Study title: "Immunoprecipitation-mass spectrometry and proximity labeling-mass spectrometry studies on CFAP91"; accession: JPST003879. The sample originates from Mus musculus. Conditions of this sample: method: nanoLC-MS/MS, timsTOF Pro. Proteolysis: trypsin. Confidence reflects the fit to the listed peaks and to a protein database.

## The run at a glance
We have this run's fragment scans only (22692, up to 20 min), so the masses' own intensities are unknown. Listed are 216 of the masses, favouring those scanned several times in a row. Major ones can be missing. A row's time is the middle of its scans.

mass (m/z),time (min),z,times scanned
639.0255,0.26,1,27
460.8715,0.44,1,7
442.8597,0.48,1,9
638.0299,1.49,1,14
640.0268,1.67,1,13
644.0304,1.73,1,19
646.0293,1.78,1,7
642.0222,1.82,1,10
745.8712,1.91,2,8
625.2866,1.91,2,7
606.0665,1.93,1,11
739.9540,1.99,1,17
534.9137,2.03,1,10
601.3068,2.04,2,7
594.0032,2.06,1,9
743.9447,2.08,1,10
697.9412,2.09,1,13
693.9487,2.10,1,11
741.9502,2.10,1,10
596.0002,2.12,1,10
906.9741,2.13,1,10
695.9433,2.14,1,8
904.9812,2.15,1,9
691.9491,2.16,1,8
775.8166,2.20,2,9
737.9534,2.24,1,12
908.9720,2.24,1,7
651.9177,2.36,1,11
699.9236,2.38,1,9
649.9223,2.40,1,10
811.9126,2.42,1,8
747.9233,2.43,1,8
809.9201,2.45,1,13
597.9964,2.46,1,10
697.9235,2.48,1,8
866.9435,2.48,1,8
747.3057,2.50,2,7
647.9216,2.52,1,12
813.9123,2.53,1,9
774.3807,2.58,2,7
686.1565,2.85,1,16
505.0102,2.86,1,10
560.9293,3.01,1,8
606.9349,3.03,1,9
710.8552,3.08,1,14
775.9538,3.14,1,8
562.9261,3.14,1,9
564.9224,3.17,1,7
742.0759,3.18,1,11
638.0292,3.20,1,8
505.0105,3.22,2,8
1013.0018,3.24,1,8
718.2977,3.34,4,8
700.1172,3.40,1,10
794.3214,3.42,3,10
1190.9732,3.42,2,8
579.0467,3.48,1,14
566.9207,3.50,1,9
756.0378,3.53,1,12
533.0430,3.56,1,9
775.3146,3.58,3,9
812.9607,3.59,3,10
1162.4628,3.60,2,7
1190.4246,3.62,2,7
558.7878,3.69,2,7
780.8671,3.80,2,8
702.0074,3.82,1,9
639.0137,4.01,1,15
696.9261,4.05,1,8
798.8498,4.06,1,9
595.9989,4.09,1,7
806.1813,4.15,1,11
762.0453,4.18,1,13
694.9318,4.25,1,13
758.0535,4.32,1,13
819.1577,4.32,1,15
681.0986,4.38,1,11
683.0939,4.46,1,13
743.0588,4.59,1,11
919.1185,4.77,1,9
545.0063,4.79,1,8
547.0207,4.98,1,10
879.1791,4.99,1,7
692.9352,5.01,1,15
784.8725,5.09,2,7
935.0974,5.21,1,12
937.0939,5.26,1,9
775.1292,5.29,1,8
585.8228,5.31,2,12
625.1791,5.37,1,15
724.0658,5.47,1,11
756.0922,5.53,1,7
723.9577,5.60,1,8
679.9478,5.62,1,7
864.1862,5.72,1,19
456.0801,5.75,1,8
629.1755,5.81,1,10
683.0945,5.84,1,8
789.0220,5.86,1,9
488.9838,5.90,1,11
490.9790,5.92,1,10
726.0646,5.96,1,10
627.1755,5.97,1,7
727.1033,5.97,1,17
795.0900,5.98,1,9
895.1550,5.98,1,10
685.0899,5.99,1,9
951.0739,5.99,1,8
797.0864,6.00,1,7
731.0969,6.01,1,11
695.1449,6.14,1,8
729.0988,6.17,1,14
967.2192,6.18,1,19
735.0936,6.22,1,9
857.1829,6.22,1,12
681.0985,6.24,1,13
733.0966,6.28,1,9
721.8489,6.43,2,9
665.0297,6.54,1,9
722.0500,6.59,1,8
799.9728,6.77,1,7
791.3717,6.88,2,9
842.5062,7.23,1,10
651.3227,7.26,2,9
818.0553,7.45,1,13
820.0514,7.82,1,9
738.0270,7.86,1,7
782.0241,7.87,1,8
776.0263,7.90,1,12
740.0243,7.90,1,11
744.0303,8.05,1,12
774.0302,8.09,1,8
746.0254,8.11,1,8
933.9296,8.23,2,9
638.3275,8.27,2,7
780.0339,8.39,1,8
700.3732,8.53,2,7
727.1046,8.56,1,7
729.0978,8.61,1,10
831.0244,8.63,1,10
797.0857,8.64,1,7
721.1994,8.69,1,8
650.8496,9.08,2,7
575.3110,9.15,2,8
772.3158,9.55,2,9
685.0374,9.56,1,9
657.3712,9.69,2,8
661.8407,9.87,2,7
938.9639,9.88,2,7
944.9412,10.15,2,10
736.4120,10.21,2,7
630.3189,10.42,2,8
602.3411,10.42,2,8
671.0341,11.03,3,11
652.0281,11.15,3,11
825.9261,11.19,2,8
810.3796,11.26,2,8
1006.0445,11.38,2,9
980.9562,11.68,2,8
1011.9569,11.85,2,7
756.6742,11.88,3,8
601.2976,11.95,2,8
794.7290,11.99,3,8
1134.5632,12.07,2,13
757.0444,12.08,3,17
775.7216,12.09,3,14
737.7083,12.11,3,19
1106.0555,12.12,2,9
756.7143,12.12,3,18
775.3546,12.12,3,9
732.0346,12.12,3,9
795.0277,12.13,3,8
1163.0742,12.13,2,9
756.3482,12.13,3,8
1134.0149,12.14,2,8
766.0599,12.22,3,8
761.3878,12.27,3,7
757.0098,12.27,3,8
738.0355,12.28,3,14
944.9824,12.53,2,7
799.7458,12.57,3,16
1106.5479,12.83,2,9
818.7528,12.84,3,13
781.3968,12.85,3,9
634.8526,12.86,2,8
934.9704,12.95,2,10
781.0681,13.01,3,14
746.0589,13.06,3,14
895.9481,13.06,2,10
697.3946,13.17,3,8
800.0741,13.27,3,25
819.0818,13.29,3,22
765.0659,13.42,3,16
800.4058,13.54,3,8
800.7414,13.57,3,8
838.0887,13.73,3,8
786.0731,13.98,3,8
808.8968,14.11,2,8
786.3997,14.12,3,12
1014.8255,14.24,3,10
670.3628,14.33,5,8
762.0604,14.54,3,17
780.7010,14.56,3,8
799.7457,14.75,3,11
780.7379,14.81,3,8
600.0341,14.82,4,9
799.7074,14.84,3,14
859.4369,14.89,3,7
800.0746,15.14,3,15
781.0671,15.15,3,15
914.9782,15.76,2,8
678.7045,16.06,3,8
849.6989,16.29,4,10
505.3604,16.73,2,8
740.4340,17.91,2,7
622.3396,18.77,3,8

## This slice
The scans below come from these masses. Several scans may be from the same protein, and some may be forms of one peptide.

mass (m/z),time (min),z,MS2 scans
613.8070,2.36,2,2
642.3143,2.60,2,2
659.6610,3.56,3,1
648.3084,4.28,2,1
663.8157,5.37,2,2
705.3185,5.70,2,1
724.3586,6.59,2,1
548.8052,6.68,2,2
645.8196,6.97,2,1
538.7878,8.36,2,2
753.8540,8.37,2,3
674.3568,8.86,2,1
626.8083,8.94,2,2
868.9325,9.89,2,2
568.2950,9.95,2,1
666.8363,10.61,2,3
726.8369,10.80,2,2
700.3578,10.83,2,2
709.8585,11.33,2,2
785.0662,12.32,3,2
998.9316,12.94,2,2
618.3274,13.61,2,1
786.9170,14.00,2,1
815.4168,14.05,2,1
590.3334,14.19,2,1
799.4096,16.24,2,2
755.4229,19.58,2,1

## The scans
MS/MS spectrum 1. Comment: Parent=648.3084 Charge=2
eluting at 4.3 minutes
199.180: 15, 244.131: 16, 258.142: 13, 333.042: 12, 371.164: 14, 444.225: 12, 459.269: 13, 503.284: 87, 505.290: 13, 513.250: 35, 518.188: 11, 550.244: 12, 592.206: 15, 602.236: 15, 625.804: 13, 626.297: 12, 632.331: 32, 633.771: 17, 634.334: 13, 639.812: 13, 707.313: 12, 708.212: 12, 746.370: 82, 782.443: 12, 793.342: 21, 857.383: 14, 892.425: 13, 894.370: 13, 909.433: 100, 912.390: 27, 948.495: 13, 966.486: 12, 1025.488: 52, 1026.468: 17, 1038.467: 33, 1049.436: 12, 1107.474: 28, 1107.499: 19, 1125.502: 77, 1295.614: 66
Ions assigned:
503.284 → y5+
632.331 → y6+
746.370 → y7+
909.433 → y8+
1038.467 → y9+
1125.502 → y10+
258.142 → b2+
550.244 → b4+
793.342 → b6+
1107.499 → y10-H2O+
1295.614 → p+
Rank 1: (cam)-LSEYNEPGTTK [85%]
Protein: Ly6/PLAUR domain containing 10 (Lypd10, Q810N3)

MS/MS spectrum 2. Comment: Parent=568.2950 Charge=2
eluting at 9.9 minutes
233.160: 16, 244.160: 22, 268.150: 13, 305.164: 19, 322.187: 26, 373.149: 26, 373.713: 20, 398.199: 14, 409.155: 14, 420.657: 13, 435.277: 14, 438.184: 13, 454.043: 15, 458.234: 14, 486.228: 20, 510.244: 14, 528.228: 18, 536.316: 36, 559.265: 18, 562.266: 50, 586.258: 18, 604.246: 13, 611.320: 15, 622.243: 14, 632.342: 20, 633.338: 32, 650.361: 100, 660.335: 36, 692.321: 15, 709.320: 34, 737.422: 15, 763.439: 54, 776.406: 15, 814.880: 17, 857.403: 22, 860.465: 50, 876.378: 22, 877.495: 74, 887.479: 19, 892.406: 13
Ions assigned:
322.187 → y2+
435.277 → y3+
536.316 → y4+
650.361 → y5+
763.439 → y6+
877.495 → y7+
373.149 → b3+
486.228 → b4+
305.164 → y2-NH3+
632.342 → y5-H2O+
633.338 → y5-NH3+
373.713 → y6-NH3++
860.465 → y7-NH3+
458.234 → a4+
Rank 1: (cam)-SNNINTLFR [75%]
Protein: BBSome complex member BBS2 (Bbs2, Q9CWF6), if the peptide is right

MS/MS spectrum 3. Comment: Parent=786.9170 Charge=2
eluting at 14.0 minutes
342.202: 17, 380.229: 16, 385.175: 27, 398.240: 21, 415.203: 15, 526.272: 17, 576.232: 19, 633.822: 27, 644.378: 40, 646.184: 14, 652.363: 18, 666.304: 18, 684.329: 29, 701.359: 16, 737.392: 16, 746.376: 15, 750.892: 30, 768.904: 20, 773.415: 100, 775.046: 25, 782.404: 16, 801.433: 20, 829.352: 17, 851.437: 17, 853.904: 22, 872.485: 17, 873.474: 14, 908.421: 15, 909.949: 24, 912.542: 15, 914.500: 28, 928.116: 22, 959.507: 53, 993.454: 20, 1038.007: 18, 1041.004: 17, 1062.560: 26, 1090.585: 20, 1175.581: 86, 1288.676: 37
Ions assigned:
644.378 → y5+
773.415 → y6+
872.485 → y7+
959.507 → y8+
1175.581 → y10+
1288.676 → y11+
398.240 → b4+
701.359 → b7+
380.229 → b4-H2O+
684.329 → b7-NH3+
782.404 → b8-H2O+
342.202 → internal LLD
Rank 1: GNLLDTSVEQDLIR [90%]
Protein: BBSome complex member BBS2 (Bbs2, Q9CWF6)

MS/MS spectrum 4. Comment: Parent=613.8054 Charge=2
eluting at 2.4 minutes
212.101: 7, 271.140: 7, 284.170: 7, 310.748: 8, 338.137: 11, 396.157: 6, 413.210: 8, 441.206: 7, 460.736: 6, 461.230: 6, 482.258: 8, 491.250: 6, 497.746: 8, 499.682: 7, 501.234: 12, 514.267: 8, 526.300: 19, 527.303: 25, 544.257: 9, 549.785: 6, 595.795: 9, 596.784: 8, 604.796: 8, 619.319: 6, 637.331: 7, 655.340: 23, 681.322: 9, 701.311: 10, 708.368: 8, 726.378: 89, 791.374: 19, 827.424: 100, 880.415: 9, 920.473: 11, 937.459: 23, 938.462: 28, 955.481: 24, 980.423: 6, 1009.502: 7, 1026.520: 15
Ions assigned:
284.170 → y2+
413.210 → y3+
526.300 → y4+
655.340 → y5+
726.378 → y6+
827.424 → y7+
955.481 → y8+
1026.520 → y9+
501.234 → b5+
701.311 → b7+
637.331 → y5-H2O+
708.368 → y6-H2O+
937.459 → y8-H2O+
938.462 → y8-NH3+
1009.502 → y9-NH3+
604.796 → p-H2O++
271.140 → internal AAQ
Rank 1: EAAQTAELEHK [99%]
Protein: Adenylate kinase 7 (Ak7, Q9D2H2)

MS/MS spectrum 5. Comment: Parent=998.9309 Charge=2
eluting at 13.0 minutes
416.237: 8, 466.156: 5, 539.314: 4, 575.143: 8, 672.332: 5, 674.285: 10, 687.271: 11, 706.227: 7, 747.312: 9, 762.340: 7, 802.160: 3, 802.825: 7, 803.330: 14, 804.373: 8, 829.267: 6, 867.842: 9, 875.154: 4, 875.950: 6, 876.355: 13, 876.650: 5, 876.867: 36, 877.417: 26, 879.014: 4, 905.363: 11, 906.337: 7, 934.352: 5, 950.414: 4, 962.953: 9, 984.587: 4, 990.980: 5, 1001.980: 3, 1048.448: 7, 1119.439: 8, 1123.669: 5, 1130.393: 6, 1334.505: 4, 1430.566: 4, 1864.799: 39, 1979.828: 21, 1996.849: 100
Ions assigned: none
Rank 1: unidentified

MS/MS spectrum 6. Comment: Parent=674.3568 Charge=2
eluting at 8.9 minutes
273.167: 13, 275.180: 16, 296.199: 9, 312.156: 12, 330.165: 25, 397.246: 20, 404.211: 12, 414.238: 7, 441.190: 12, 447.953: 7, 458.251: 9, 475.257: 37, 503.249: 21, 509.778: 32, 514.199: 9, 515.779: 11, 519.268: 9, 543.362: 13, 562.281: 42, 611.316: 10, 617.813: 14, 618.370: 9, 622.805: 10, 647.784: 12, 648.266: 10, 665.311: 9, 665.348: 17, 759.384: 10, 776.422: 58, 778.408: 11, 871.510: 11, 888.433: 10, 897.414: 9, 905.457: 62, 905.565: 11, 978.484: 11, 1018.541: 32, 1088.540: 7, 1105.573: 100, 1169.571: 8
Ions assigned:
404.211 → y3+
475.257 → y4+
562.281 → y5+
776.422 → y7+
905.457 → y8+
1018.541 → y9+
509.778 → y9++
1105.573 → y10+
617.813 → y11++
330.165 → b3+
759.384 → y7-NH3+
888.433 → y8-NH3+
1088.540 → y10-NH3+
312.156 → b3-H2O+
665.348 → p-H2O++
Rank 1: LESLETLSAEQK [99%]
Protein: WD repeat-containing protein 35 (Wdr35, Q8BND3)

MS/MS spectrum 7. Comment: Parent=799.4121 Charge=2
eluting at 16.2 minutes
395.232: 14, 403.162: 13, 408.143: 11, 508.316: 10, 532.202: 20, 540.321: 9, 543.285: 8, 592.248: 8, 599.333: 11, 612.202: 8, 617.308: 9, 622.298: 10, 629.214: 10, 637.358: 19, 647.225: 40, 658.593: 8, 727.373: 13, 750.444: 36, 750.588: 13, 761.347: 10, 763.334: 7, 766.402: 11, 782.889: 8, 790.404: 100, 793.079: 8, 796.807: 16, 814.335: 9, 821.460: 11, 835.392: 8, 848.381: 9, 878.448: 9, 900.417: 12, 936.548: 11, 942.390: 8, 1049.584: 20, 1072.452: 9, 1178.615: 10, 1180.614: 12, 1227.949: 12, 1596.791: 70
Ions assigned:
395.232 → y3+
508.316 → y4+
637.358 → y5+
750.444 → y6+
821.460 → y7+
1049.584 → y9+
1178.615 → y10+
848.381 → b7+
403.162 → b3-NH3+
532.202 → b4-NH3+
647.225 → b5-NH3+
790.404 → p-H2O++
408.143 → internal YED
Rank 1: QQYEDLALEIFTK [99%]
Protein: WD repeat-containing protein 35 (Wdr35, Q8BND3)

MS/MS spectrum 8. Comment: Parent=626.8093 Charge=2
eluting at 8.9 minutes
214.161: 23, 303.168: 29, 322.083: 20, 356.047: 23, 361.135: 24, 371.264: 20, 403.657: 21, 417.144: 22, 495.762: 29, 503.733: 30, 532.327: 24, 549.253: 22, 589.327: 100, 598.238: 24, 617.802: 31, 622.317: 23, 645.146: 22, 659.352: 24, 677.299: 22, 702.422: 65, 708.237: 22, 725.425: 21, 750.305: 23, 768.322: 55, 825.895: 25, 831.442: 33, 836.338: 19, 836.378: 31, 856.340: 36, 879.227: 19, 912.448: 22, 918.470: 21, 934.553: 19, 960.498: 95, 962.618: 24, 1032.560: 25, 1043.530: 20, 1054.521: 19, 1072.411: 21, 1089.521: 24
Ions assigned:
589.327 → y5+
702.422 → y6+
831.442 → y7+
960.498 → y8+
1089.521 → y9+
836.378 → b7+
617.802 → p-H2O++
Rank 1: YEEEITALER [99%]
Protein: Protein kintoun (Dnaaf2, Q8BPI1)

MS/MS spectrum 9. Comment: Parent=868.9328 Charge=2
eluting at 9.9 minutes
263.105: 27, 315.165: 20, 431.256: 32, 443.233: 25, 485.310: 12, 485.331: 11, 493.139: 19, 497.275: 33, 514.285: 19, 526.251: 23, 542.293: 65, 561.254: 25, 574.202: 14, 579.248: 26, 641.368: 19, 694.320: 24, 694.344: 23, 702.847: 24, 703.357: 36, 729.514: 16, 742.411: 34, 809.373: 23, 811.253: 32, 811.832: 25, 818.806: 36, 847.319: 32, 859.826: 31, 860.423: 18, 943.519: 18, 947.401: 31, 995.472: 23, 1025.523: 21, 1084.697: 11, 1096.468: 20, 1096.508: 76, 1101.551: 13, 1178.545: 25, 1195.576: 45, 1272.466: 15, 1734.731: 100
Ions assigned:
809.373 → y6+
995.472 → y7+
1096.508 → y8+
1195.576 → y9+
315.165 → b4+
443.233 → b5+
542.293 → b6+
641.368 → b7+
742.411 → b8+
1178.545 → y9-NH3+
702.847 → y11-H2O++
1025.523 → b10-NH3+
860.423 → p-NH3++
Rank 1: SGAVQVVTWNEQYQK [90%]
Protein: WD repeat-containing protein 35 (Wdr35, Q8BND3)

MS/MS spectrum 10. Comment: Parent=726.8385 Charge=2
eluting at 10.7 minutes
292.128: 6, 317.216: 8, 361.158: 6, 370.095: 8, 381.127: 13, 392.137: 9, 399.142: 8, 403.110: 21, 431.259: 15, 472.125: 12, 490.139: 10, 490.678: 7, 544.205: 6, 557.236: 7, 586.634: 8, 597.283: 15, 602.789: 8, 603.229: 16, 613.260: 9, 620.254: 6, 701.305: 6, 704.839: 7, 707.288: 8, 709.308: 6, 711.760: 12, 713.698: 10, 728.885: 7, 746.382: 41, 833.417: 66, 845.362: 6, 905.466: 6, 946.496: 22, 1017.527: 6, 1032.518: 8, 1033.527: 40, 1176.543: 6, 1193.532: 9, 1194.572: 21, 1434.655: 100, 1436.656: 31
Ions assigned:
317.216 → y3+
431.259 → y5+
746.382 → y7+
833.417 → y8+
946.496 → y9+
1033.527 → y10+
597.283 → y11++
620.254 → b5+
707.288 → b6+
1176.543 → y11-NH3+
403.110 → b3-NH3+
490.139 → b4-NH3+
603.229 → b5-NH3+
392.137 → a3+
Rank 1: QMC(cam)SLSWEGGGLK [99%]
Protein: WD repeat-containing protein 35 (Wdr35, Q8BND3)

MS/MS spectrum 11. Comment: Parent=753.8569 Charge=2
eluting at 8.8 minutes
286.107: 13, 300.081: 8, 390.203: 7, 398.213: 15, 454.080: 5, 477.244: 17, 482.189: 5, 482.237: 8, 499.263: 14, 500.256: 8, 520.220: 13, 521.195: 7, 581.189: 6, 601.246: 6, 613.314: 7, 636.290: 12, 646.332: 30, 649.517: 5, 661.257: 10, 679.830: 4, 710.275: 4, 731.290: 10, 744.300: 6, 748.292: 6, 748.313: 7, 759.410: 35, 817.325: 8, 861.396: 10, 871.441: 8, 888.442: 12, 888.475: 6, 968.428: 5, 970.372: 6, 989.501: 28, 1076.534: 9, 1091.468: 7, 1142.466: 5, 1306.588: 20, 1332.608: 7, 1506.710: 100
Ions assigned:
398.213 → y3+
499.263 → y4+
646.332 → y5+
759.410 → y6+
888.442 → y7+
989.501 → y8+
1076.534 → y9+
1306.588 → y11+
748.292 → b7+
861.396 → b8+
482.237 → y4-NH3+
871.441 → y7-NH3+
601.246 → b6-H2O+
1091.468 → b10-H2O+
1506.710 → p+
390.203 → internal ELF
Rank 1: SLDDSTELFTNHK [99%]
Protein: Protein PTHB1 (Bbs9, Q811G0)

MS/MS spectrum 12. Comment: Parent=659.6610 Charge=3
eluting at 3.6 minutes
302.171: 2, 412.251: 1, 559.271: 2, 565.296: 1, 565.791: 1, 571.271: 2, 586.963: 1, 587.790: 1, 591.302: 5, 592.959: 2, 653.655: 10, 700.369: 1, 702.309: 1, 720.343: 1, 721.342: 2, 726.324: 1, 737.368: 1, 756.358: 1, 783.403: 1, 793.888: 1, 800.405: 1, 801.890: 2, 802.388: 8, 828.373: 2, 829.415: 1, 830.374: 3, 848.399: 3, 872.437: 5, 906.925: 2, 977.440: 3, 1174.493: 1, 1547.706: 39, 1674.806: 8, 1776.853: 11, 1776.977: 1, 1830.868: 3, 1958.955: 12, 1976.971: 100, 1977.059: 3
Ions assigned:
591.302 → y5+
720.343 → y6+
848.399 → y7+
977.440 → y8+
1547.706 → y13+
559.271 → y14+++
1776.853 → y15+
592.959 → y15+++
302.171 → b3+
872.437 → b8+
565.296 → b10++
737.368 → b13++
801.890 → b14++
1830.868 → b16+
830.374 → y7-H2O+
829.415 → y14-H2O++
412.251 → b4-H2O+
906.925 → b16-H2O++
653.655 → p-H2O+++
1976.971 → p+
571.271 → internal PETDK
Rank 1: SLTKPETDKEQESEVEK [99%]
Protein: Nuclear autoantigenic sperm protein (Nasp, Q99MD9)

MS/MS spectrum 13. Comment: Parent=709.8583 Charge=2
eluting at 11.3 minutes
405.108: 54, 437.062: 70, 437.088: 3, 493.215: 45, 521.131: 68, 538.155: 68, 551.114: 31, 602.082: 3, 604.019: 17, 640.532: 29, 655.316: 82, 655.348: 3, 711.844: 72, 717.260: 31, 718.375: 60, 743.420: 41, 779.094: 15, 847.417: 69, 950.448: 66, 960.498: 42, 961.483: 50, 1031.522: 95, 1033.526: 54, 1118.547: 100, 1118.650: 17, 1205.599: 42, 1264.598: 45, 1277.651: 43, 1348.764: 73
Ions assigned:
718.375 → y6+
847.417 → y7+
960.498 → y8+
1031.522 → y9+
1118.547 → y10+
1205.599 → y11+
Rank 1: AAASSALEDLDLSR [90%]
Protein: Protein kintoun (Dnaaf2, Q8BPI1)

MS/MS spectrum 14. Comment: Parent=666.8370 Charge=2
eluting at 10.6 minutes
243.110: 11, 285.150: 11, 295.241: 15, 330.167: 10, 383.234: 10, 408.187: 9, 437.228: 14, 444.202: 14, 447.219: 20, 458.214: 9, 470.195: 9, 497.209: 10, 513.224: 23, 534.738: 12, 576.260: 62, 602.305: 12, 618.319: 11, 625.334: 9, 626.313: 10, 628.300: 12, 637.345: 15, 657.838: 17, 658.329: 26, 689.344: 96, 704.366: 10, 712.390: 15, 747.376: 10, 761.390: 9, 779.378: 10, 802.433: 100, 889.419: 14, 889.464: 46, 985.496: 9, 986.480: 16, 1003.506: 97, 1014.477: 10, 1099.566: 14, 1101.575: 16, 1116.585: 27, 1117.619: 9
Ions assigned:
447.219 → y5+
576.260 → y6+
689.344 → y7+
802.433 → y8+
889.464 → y9+
1003.506 → y10+
1116.585 → y11+
330.167 → b3+
444.202 → b4+
985.496 → y10-H2O+
986.480 → y10-NH3+
1099.566 → y11-NH3+
513.224 → b5-H2O+
626.313 → b6-H2O+
657.838 → p-H2O++
658.329 → p-NH3++
Rank 1: SELNSLLEGGEGK [99%]
Protein: WD repeat-containing protein 35 (Wdr35, Q8BND3)

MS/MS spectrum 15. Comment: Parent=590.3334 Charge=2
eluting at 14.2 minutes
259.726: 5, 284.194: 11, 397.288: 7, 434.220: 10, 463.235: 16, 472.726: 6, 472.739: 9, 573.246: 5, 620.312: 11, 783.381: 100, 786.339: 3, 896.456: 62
Ions assigned:
783.381 → y6+
896.456 → y7+
284.194 → b3+
397.288 → b4+
Rank 1: LIGIKDMYAR [60%]
Protein: Small ribosomal subunit protein uS5m (Mrps5, Q99N87), if the peptide is right

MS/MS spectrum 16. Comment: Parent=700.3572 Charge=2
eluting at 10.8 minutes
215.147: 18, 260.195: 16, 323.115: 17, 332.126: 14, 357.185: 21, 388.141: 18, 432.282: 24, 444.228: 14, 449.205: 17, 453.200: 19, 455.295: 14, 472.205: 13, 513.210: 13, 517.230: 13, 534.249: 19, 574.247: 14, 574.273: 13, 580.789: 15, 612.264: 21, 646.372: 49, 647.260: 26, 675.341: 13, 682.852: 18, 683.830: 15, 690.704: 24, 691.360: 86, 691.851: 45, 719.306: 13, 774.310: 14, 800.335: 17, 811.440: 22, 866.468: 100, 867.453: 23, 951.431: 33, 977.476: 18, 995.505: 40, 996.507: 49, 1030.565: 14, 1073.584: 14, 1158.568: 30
Ions assigned:
260.195 → y2+
432.282 → y4+
646.372 → y6+
866.468 → y8+
995.505 → y9+
1158.568 → y10+
534.249 → b4+
977.476 → y9-H2O+
517.230 → b4-NH3+
574.247 → b5-NH3+
691.360 → p-H2O++
691.851 → p-NH3++
449.205 → internal EGYV
996.507 → y9+ M+1
Rank 1: QLYEGYVDTALK [99%]
Protein: WD repeat-containing protein 35 (Wdr35, Q8BND3)

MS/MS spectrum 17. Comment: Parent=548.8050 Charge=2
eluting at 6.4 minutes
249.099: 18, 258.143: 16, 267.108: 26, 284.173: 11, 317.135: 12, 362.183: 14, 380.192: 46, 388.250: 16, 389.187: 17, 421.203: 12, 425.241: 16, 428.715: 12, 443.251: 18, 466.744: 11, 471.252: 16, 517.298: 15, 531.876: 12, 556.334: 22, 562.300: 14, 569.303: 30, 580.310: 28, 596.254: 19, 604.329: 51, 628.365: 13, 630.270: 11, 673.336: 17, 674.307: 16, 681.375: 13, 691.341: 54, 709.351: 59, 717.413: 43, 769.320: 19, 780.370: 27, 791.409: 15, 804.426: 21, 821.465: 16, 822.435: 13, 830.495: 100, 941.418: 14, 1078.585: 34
Ions assigned:
388.250 → y3+
517.298 → y4+
604.329 → y5+
717.413 → y6+
830.495 → y7+
267.108 → b2+
380.192 → b3+
580.310 → b5+
709.351 → b6+
822.435 → b7+
258.143 → y2-NH3+
249.099 → b2-H2O+
362.183 → b3-H2O+
562.300 → b5-H2O+
691.341 → b6-H2O+
804.426 → b7-H2O+
466.744 → b8-H2O++
443.251 → internal LLSE
Rank 1: EHLLSEIQK [99%]
Protein: PAS domain-containing serine/threonine-protein kinase (Pask, Q8CEE6)

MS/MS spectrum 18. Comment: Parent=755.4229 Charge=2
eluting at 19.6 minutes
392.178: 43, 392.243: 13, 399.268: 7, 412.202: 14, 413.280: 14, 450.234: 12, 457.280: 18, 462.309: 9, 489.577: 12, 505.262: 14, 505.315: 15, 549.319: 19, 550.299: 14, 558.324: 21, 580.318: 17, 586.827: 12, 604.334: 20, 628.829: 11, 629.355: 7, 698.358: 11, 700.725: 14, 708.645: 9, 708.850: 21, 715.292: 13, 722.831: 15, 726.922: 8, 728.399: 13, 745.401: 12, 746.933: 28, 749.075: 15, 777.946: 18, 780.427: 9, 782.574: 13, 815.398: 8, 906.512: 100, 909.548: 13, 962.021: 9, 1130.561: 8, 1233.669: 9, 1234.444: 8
Ions assigned:
450.234 → y4+
906.512 → y8+
1233.669 → y11+
392.178 → b3+
505.262 → b4+
604.334 → b5+
457.280 → internal VPLF
Rank 1: YIDLVPLFVAMTK [90%]
Protein: WD repeat-containing protein 35 (Wdr35, Q8BND3)

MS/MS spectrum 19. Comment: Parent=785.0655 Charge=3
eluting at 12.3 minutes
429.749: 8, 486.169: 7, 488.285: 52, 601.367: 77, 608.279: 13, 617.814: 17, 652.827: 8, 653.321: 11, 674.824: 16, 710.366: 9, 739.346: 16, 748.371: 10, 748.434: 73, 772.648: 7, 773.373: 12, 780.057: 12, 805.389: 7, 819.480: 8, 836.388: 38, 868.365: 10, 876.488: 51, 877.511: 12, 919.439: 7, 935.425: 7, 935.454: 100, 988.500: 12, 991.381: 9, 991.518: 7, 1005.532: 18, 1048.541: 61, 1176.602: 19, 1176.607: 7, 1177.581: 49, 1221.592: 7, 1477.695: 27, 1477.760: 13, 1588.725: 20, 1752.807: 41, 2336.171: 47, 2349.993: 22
Ions assigned:
1177.581 → y10+
653.321 → y11++
836.388 → b6+
935.454 → b7+
1048.541 → b8+
1176.602 → b9+
652.827 → b10++
805.389 → y7-NH3+
488.285 → internal FVLQ
Rank 1: MC(cam)R(me)NIFVLQQNLTNITMSR [35%]
Protein: Exocyst complex component 4 (Exoc4, O35382), if the peptide is right

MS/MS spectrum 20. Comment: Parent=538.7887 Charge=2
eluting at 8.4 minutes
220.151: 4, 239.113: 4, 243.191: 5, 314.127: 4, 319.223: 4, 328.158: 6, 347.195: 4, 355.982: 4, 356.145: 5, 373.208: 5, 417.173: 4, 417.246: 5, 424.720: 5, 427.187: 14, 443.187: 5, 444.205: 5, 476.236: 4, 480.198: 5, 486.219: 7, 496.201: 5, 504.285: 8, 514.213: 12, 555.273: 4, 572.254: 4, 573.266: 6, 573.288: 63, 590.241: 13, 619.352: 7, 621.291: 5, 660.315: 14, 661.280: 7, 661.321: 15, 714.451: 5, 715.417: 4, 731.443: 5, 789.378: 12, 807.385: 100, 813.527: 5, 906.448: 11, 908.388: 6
Ions assigned:
347.195 → y3+
476.236 → y4+
573.288 → y5+
660.315 → y6+
807.385 → y7+
906.448 → y8+
417.246 → b3+
504.285 → b4+
555.273 → y5-H2O+
789.378 → y7-H2O+
356.145 → internal PEE
Rank 1: (cam)-IVFSPEEAK [90%]
Protein: Succinate--CoA ligase [ADP-forming] subunit beta, mitochondrial (Sucla2, Q9Z2I9)

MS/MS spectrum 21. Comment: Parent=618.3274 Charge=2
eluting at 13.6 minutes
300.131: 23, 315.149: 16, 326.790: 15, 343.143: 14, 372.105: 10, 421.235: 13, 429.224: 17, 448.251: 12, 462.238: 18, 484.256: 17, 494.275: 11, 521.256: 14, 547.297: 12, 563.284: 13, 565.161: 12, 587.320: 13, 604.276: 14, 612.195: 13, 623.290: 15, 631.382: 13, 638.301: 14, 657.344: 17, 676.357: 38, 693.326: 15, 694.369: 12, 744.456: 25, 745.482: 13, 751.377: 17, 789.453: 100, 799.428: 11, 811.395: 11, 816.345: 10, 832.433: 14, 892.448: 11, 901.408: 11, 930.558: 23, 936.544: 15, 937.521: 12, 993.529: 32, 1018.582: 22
Ions assigned:
448.251 → y4+
563.284 → y5+
676.357 → y6+
789.453 → y7+
993.529 → y9+
300.131 → b3+
Rank 1: NQGFILDGFPK [99%]
Protein: Adenylate kinase 7 (Ak7, Q9D2H2)

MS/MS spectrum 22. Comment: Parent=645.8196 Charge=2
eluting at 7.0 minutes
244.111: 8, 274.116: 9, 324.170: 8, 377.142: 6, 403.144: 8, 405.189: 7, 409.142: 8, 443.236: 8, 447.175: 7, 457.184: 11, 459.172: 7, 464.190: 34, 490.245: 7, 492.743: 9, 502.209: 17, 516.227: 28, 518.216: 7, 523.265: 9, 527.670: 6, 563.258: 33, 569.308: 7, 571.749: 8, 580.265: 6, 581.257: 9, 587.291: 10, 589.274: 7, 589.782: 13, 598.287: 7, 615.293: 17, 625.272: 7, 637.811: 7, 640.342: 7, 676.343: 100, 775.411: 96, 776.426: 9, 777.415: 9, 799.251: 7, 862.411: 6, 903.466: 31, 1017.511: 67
Ions assigned:
464.190 → y3+
563.258 → y4+
676.343 → y5+
775.411 → y6+
903.466 → y7+
1017.511 → y8+
589.274 → y9++
516.227 → b4+
615.293 → b5+
443.236 → y7-H2O++
580.265 → y9-H2O++
587.291 → a5+
502.209 → internal C(cam)NQV
Rank 1: IC(cam)NQVLVC(cam)ER [99%]
Protein: Succinate--CoA ligase [ADP-forming] subunit beta, mitochondrial (Sucla2, Q9Z2I9)

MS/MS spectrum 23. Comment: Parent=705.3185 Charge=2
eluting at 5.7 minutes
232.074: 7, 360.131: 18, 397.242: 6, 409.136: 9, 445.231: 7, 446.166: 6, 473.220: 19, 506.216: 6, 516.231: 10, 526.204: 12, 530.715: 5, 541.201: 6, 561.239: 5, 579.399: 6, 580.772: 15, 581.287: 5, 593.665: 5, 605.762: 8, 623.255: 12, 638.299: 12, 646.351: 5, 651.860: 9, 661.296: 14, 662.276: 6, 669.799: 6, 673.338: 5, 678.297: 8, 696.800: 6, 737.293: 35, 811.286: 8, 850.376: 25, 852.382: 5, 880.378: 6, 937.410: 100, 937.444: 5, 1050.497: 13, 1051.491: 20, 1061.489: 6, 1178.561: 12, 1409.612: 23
Ions assigned:
623.255 → y5+
737.293 → y6+
850.376 → y7+
937.410 → y8+
1050.497 → y9+
1178.561 → y10+
669.799 → y11++
232.074 → b2+
360.131 → b3+
473.220 → b4+
673.338 → b6+
580.772 → y10-H2O++
661.296 → y11-NH3++
696.800 → p-NH3++
Rank 1: AC(cam)QLSLNC(cam)NSSR [99%]
Protein: WD repeat-containing protein 35 (Wdr35, Q8BND3)

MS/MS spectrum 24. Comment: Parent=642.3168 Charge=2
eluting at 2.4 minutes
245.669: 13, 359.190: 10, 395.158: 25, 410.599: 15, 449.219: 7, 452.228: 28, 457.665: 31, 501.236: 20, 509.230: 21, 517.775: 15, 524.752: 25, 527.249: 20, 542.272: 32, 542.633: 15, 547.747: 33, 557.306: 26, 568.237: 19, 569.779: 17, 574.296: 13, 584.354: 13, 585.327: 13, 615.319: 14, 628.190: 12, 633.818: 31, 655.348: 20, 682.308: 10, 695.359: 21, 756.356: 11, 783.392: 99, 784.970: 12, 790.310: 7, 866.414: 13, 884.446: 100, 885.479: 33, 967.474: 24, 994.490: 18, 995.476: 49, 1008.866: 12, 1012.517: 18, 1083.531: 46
Ions assigned:
783.392 → y6+
884.446 → y7+
1012.517 → y8+
1083.531 → y9+
542.272 → y9++
501.236 → b5+
452.228 → y3-H2O+
994.490 → y8-H2O+
995.476 → y8-NH3+
Rank 1: EAAQTAELEH(cam)K [25%] / EAAQTAELE(cam)HK [10%]
The fragments leave the site open.
Protein: Adenylate kinase 7 (Ak7, Q9D2H2), if the peptide is right

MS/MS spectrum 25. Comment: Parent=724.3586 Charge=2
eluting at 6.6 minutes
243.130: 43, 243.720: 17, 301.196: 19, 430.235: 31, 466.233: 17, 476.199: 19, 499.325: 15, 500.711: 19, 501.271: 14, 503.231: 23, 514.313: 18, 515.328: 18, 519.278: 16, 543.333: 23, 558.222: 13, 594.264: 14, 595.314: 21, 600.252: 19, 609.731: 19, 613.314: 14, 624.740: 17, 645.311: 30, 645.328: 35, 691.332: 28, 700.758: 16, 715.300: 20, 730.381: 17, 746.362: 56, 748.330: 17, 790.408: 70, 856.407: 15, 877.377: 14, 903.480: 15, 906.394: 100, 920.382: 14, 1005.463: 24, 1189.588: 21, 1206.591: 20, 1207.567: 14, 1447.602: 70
Ions assigned:
430.235 → y4+
501.271 → y5+
645.328 → y7+
746.362 → y8+
906.394 → y9+
1005.463 → y10+
503.231 → y10++
243.130 → b2+
Rank 1: LETVVC(cam)TGSAPADK [99%]
Protein: Folliculin-interacting protein 1 (Fnip1, Q68FD7)

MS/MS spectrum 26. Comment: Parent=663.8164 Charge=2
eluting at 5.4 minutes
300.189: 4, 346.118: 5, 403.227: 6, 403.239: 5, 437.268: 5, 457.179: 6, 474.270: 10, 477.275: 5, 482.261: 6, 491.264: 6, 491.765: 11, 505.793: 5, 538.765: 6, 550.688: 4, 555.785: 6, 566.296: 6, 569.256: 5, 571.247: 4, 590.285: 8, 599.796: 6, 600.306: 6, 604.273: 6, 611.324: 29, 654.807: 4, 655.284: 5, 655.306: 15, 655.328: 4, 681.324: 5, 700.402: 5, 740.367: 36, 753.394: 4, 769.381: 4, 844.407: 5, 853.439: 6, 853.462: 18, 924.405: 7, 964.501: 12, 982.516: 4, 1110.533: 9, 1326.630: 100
Ions assigned:
403.227 → y3+
474.270 → y4+
611.324 → y5+
740.367 → y6+
853.462 → y7+
491.264 → y8++
1110.533 → y9+
555.785 → y9++
346.118 → b3+
924.405 → b8+
964.501 → y8-NH3+
482.261 → y8-H2O++
590.285 → y10-H2O++
569.256 → b5-H2O+
654.807 → p-H2O++
655.306 → p-NH3++
1326.630 → p+
Rank 1: ESEQLEHAIDR [99%]
Protein: Predicted gene 45194 (Gm45194, A0A140LI45)

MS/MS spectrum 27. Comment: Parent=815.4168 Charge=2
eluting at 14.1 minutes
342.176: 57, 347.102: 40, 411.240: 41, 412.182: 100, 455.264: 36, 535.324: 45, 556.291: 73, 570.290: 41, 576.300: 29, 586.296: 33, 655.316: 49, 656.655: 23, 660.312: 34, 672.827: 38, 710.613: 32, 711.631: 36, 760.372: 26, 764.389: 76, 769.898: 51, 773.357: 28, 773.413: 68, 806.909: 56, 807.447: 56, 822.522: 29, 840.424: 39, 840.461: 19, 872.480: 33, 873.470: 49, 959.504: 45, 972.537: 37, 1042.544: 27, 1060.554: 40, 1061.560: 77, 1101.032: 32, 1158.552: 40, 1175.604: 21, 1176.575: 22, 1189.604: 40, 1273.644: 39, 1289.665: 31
Ions assigned:
773.413 → y6+
872.480 → y7+
959.504 → y8+
1060.554 → y9+
1175.604 → y10+
342.176 → b3+
455.264 → b4+
570.290 → b5+
1042.544 → y9-H2O+
1158.552 → y10-NH3+
840.424 → b8-NH3+
806.909 → p-NH3++
Rank 1: (cam)-GNLLDTSVEQDLIR [40%]
Protein: BBSome complex member BBS2 (Bbs2, Q9CWF6), if the peptide is right

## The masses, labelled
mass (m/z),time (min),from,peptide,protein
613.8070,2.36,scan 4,EAAQTAELEHK,Ak7
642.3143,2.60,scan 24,EAAQTAELEH(cam)K (only a guess),"Ak7, if the peptide is right"
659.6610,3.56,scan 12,SLTKPETDKEQESEVEK,Nasp
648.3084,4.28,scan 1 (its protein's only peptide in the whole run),(cam)-LSEYNEPGTTK,Lypd10 (rests on one peptide)
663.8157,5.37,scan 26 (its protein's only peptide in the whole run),ESEQLEHAIDR,Predicted gene 45194 (A0A140LI45) (rests on one peptide)
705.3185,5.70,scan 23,AC(cam)QLSLNC(cam)NSSR,Wdr35
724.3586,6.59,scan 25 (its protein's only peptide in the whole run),LETVVC(cam)TGSAPADK,Fnip1 (rests on one peptide)
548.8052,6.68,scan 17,EHLLSEIQK,Pask
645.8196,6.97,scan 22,IC(cam)NQVLVC(cam)ER,Sucla2
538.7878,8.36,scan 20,(cam)-IVFSPEEAK,Sucla2
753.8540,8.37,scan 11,SLDDSTELFTNHK,Bbs9
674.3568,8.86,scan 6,LESLETLSAEQK,Wdr35
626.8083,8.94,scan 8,YEEEITALER,Dnaaf2
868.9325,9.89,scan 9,SGAVQVVTWNEQYQK,Wdr35
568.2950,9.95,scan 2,(cam)-SNNINTLFR (uncertain),"Bbs2, if the peptide is right"
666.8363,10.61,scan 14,SELNSLLEGGEGK,Wdr35
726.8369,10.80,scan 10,QMC(cam)SLSWEGGGLK,Wdr35
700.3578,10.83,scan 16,QLYEGYVDTALK,Wdr35
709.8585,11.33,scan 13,AAASSALEDLDLSR,Dnaaf2
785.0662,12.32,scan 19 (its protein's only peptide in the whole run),MC(cam)R(me)NIFVLQQNLTNITMSR (only a guess),"Exoc4, if the peptide is right (rests on one peptide)"
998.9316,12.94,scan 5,unknown,-
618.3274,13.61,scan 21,NQGFILDGFPK,Ak7
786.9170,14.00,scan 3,GNLLDTSVEQDLIR,Bbs2
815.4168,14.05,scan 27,(cam)-GNLLDTSVEQDLIR (only a guess),"Bbs2, if the peptide is right"
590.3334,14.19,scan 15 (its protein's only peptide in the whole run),LIGIKDMYAR (uncertain),"Mrps5, if the peptide is right (rests on one peptide)"
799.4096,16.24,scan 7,QQYEDLALEIFTK,Wdr35
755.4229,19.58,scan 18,YIDLVPLFVAMTK,Wdr35

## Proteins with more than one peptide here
- Scans 4 and 21: 2 peptides of Adenylate kinase 7 (Ak7, Q9D2H2). These scans cover residues 366-376 and 524-534 of its 614 residues. Scan 24 may belong here too.
- Scans 6, 7, 9, 10, 14, 16, 18 and 23: 8 peptides of WD repeat-containing protein 35 (Wdr35, Q8BND3). These scans cover residues 71-85, 305-317, 426-438, 546-557, 1039-1050, 1091-1115 and 1124-1136 of its 1181 residues.
- Scans 8 and 13: 2 peptides of Protein kintoun (Dnaaf2, Q8BPI1). These scans cover residues 4-17 and 52-61 of its 814 residues.
- Scans 20 and 22: 2 peptides of Succinate--CoA ligase [ADP-forming] subunit beta, mitochondrial (Sucla2, Q9Z2I9). These scans cover residues 121-129 and 151-160 of its 463 residues.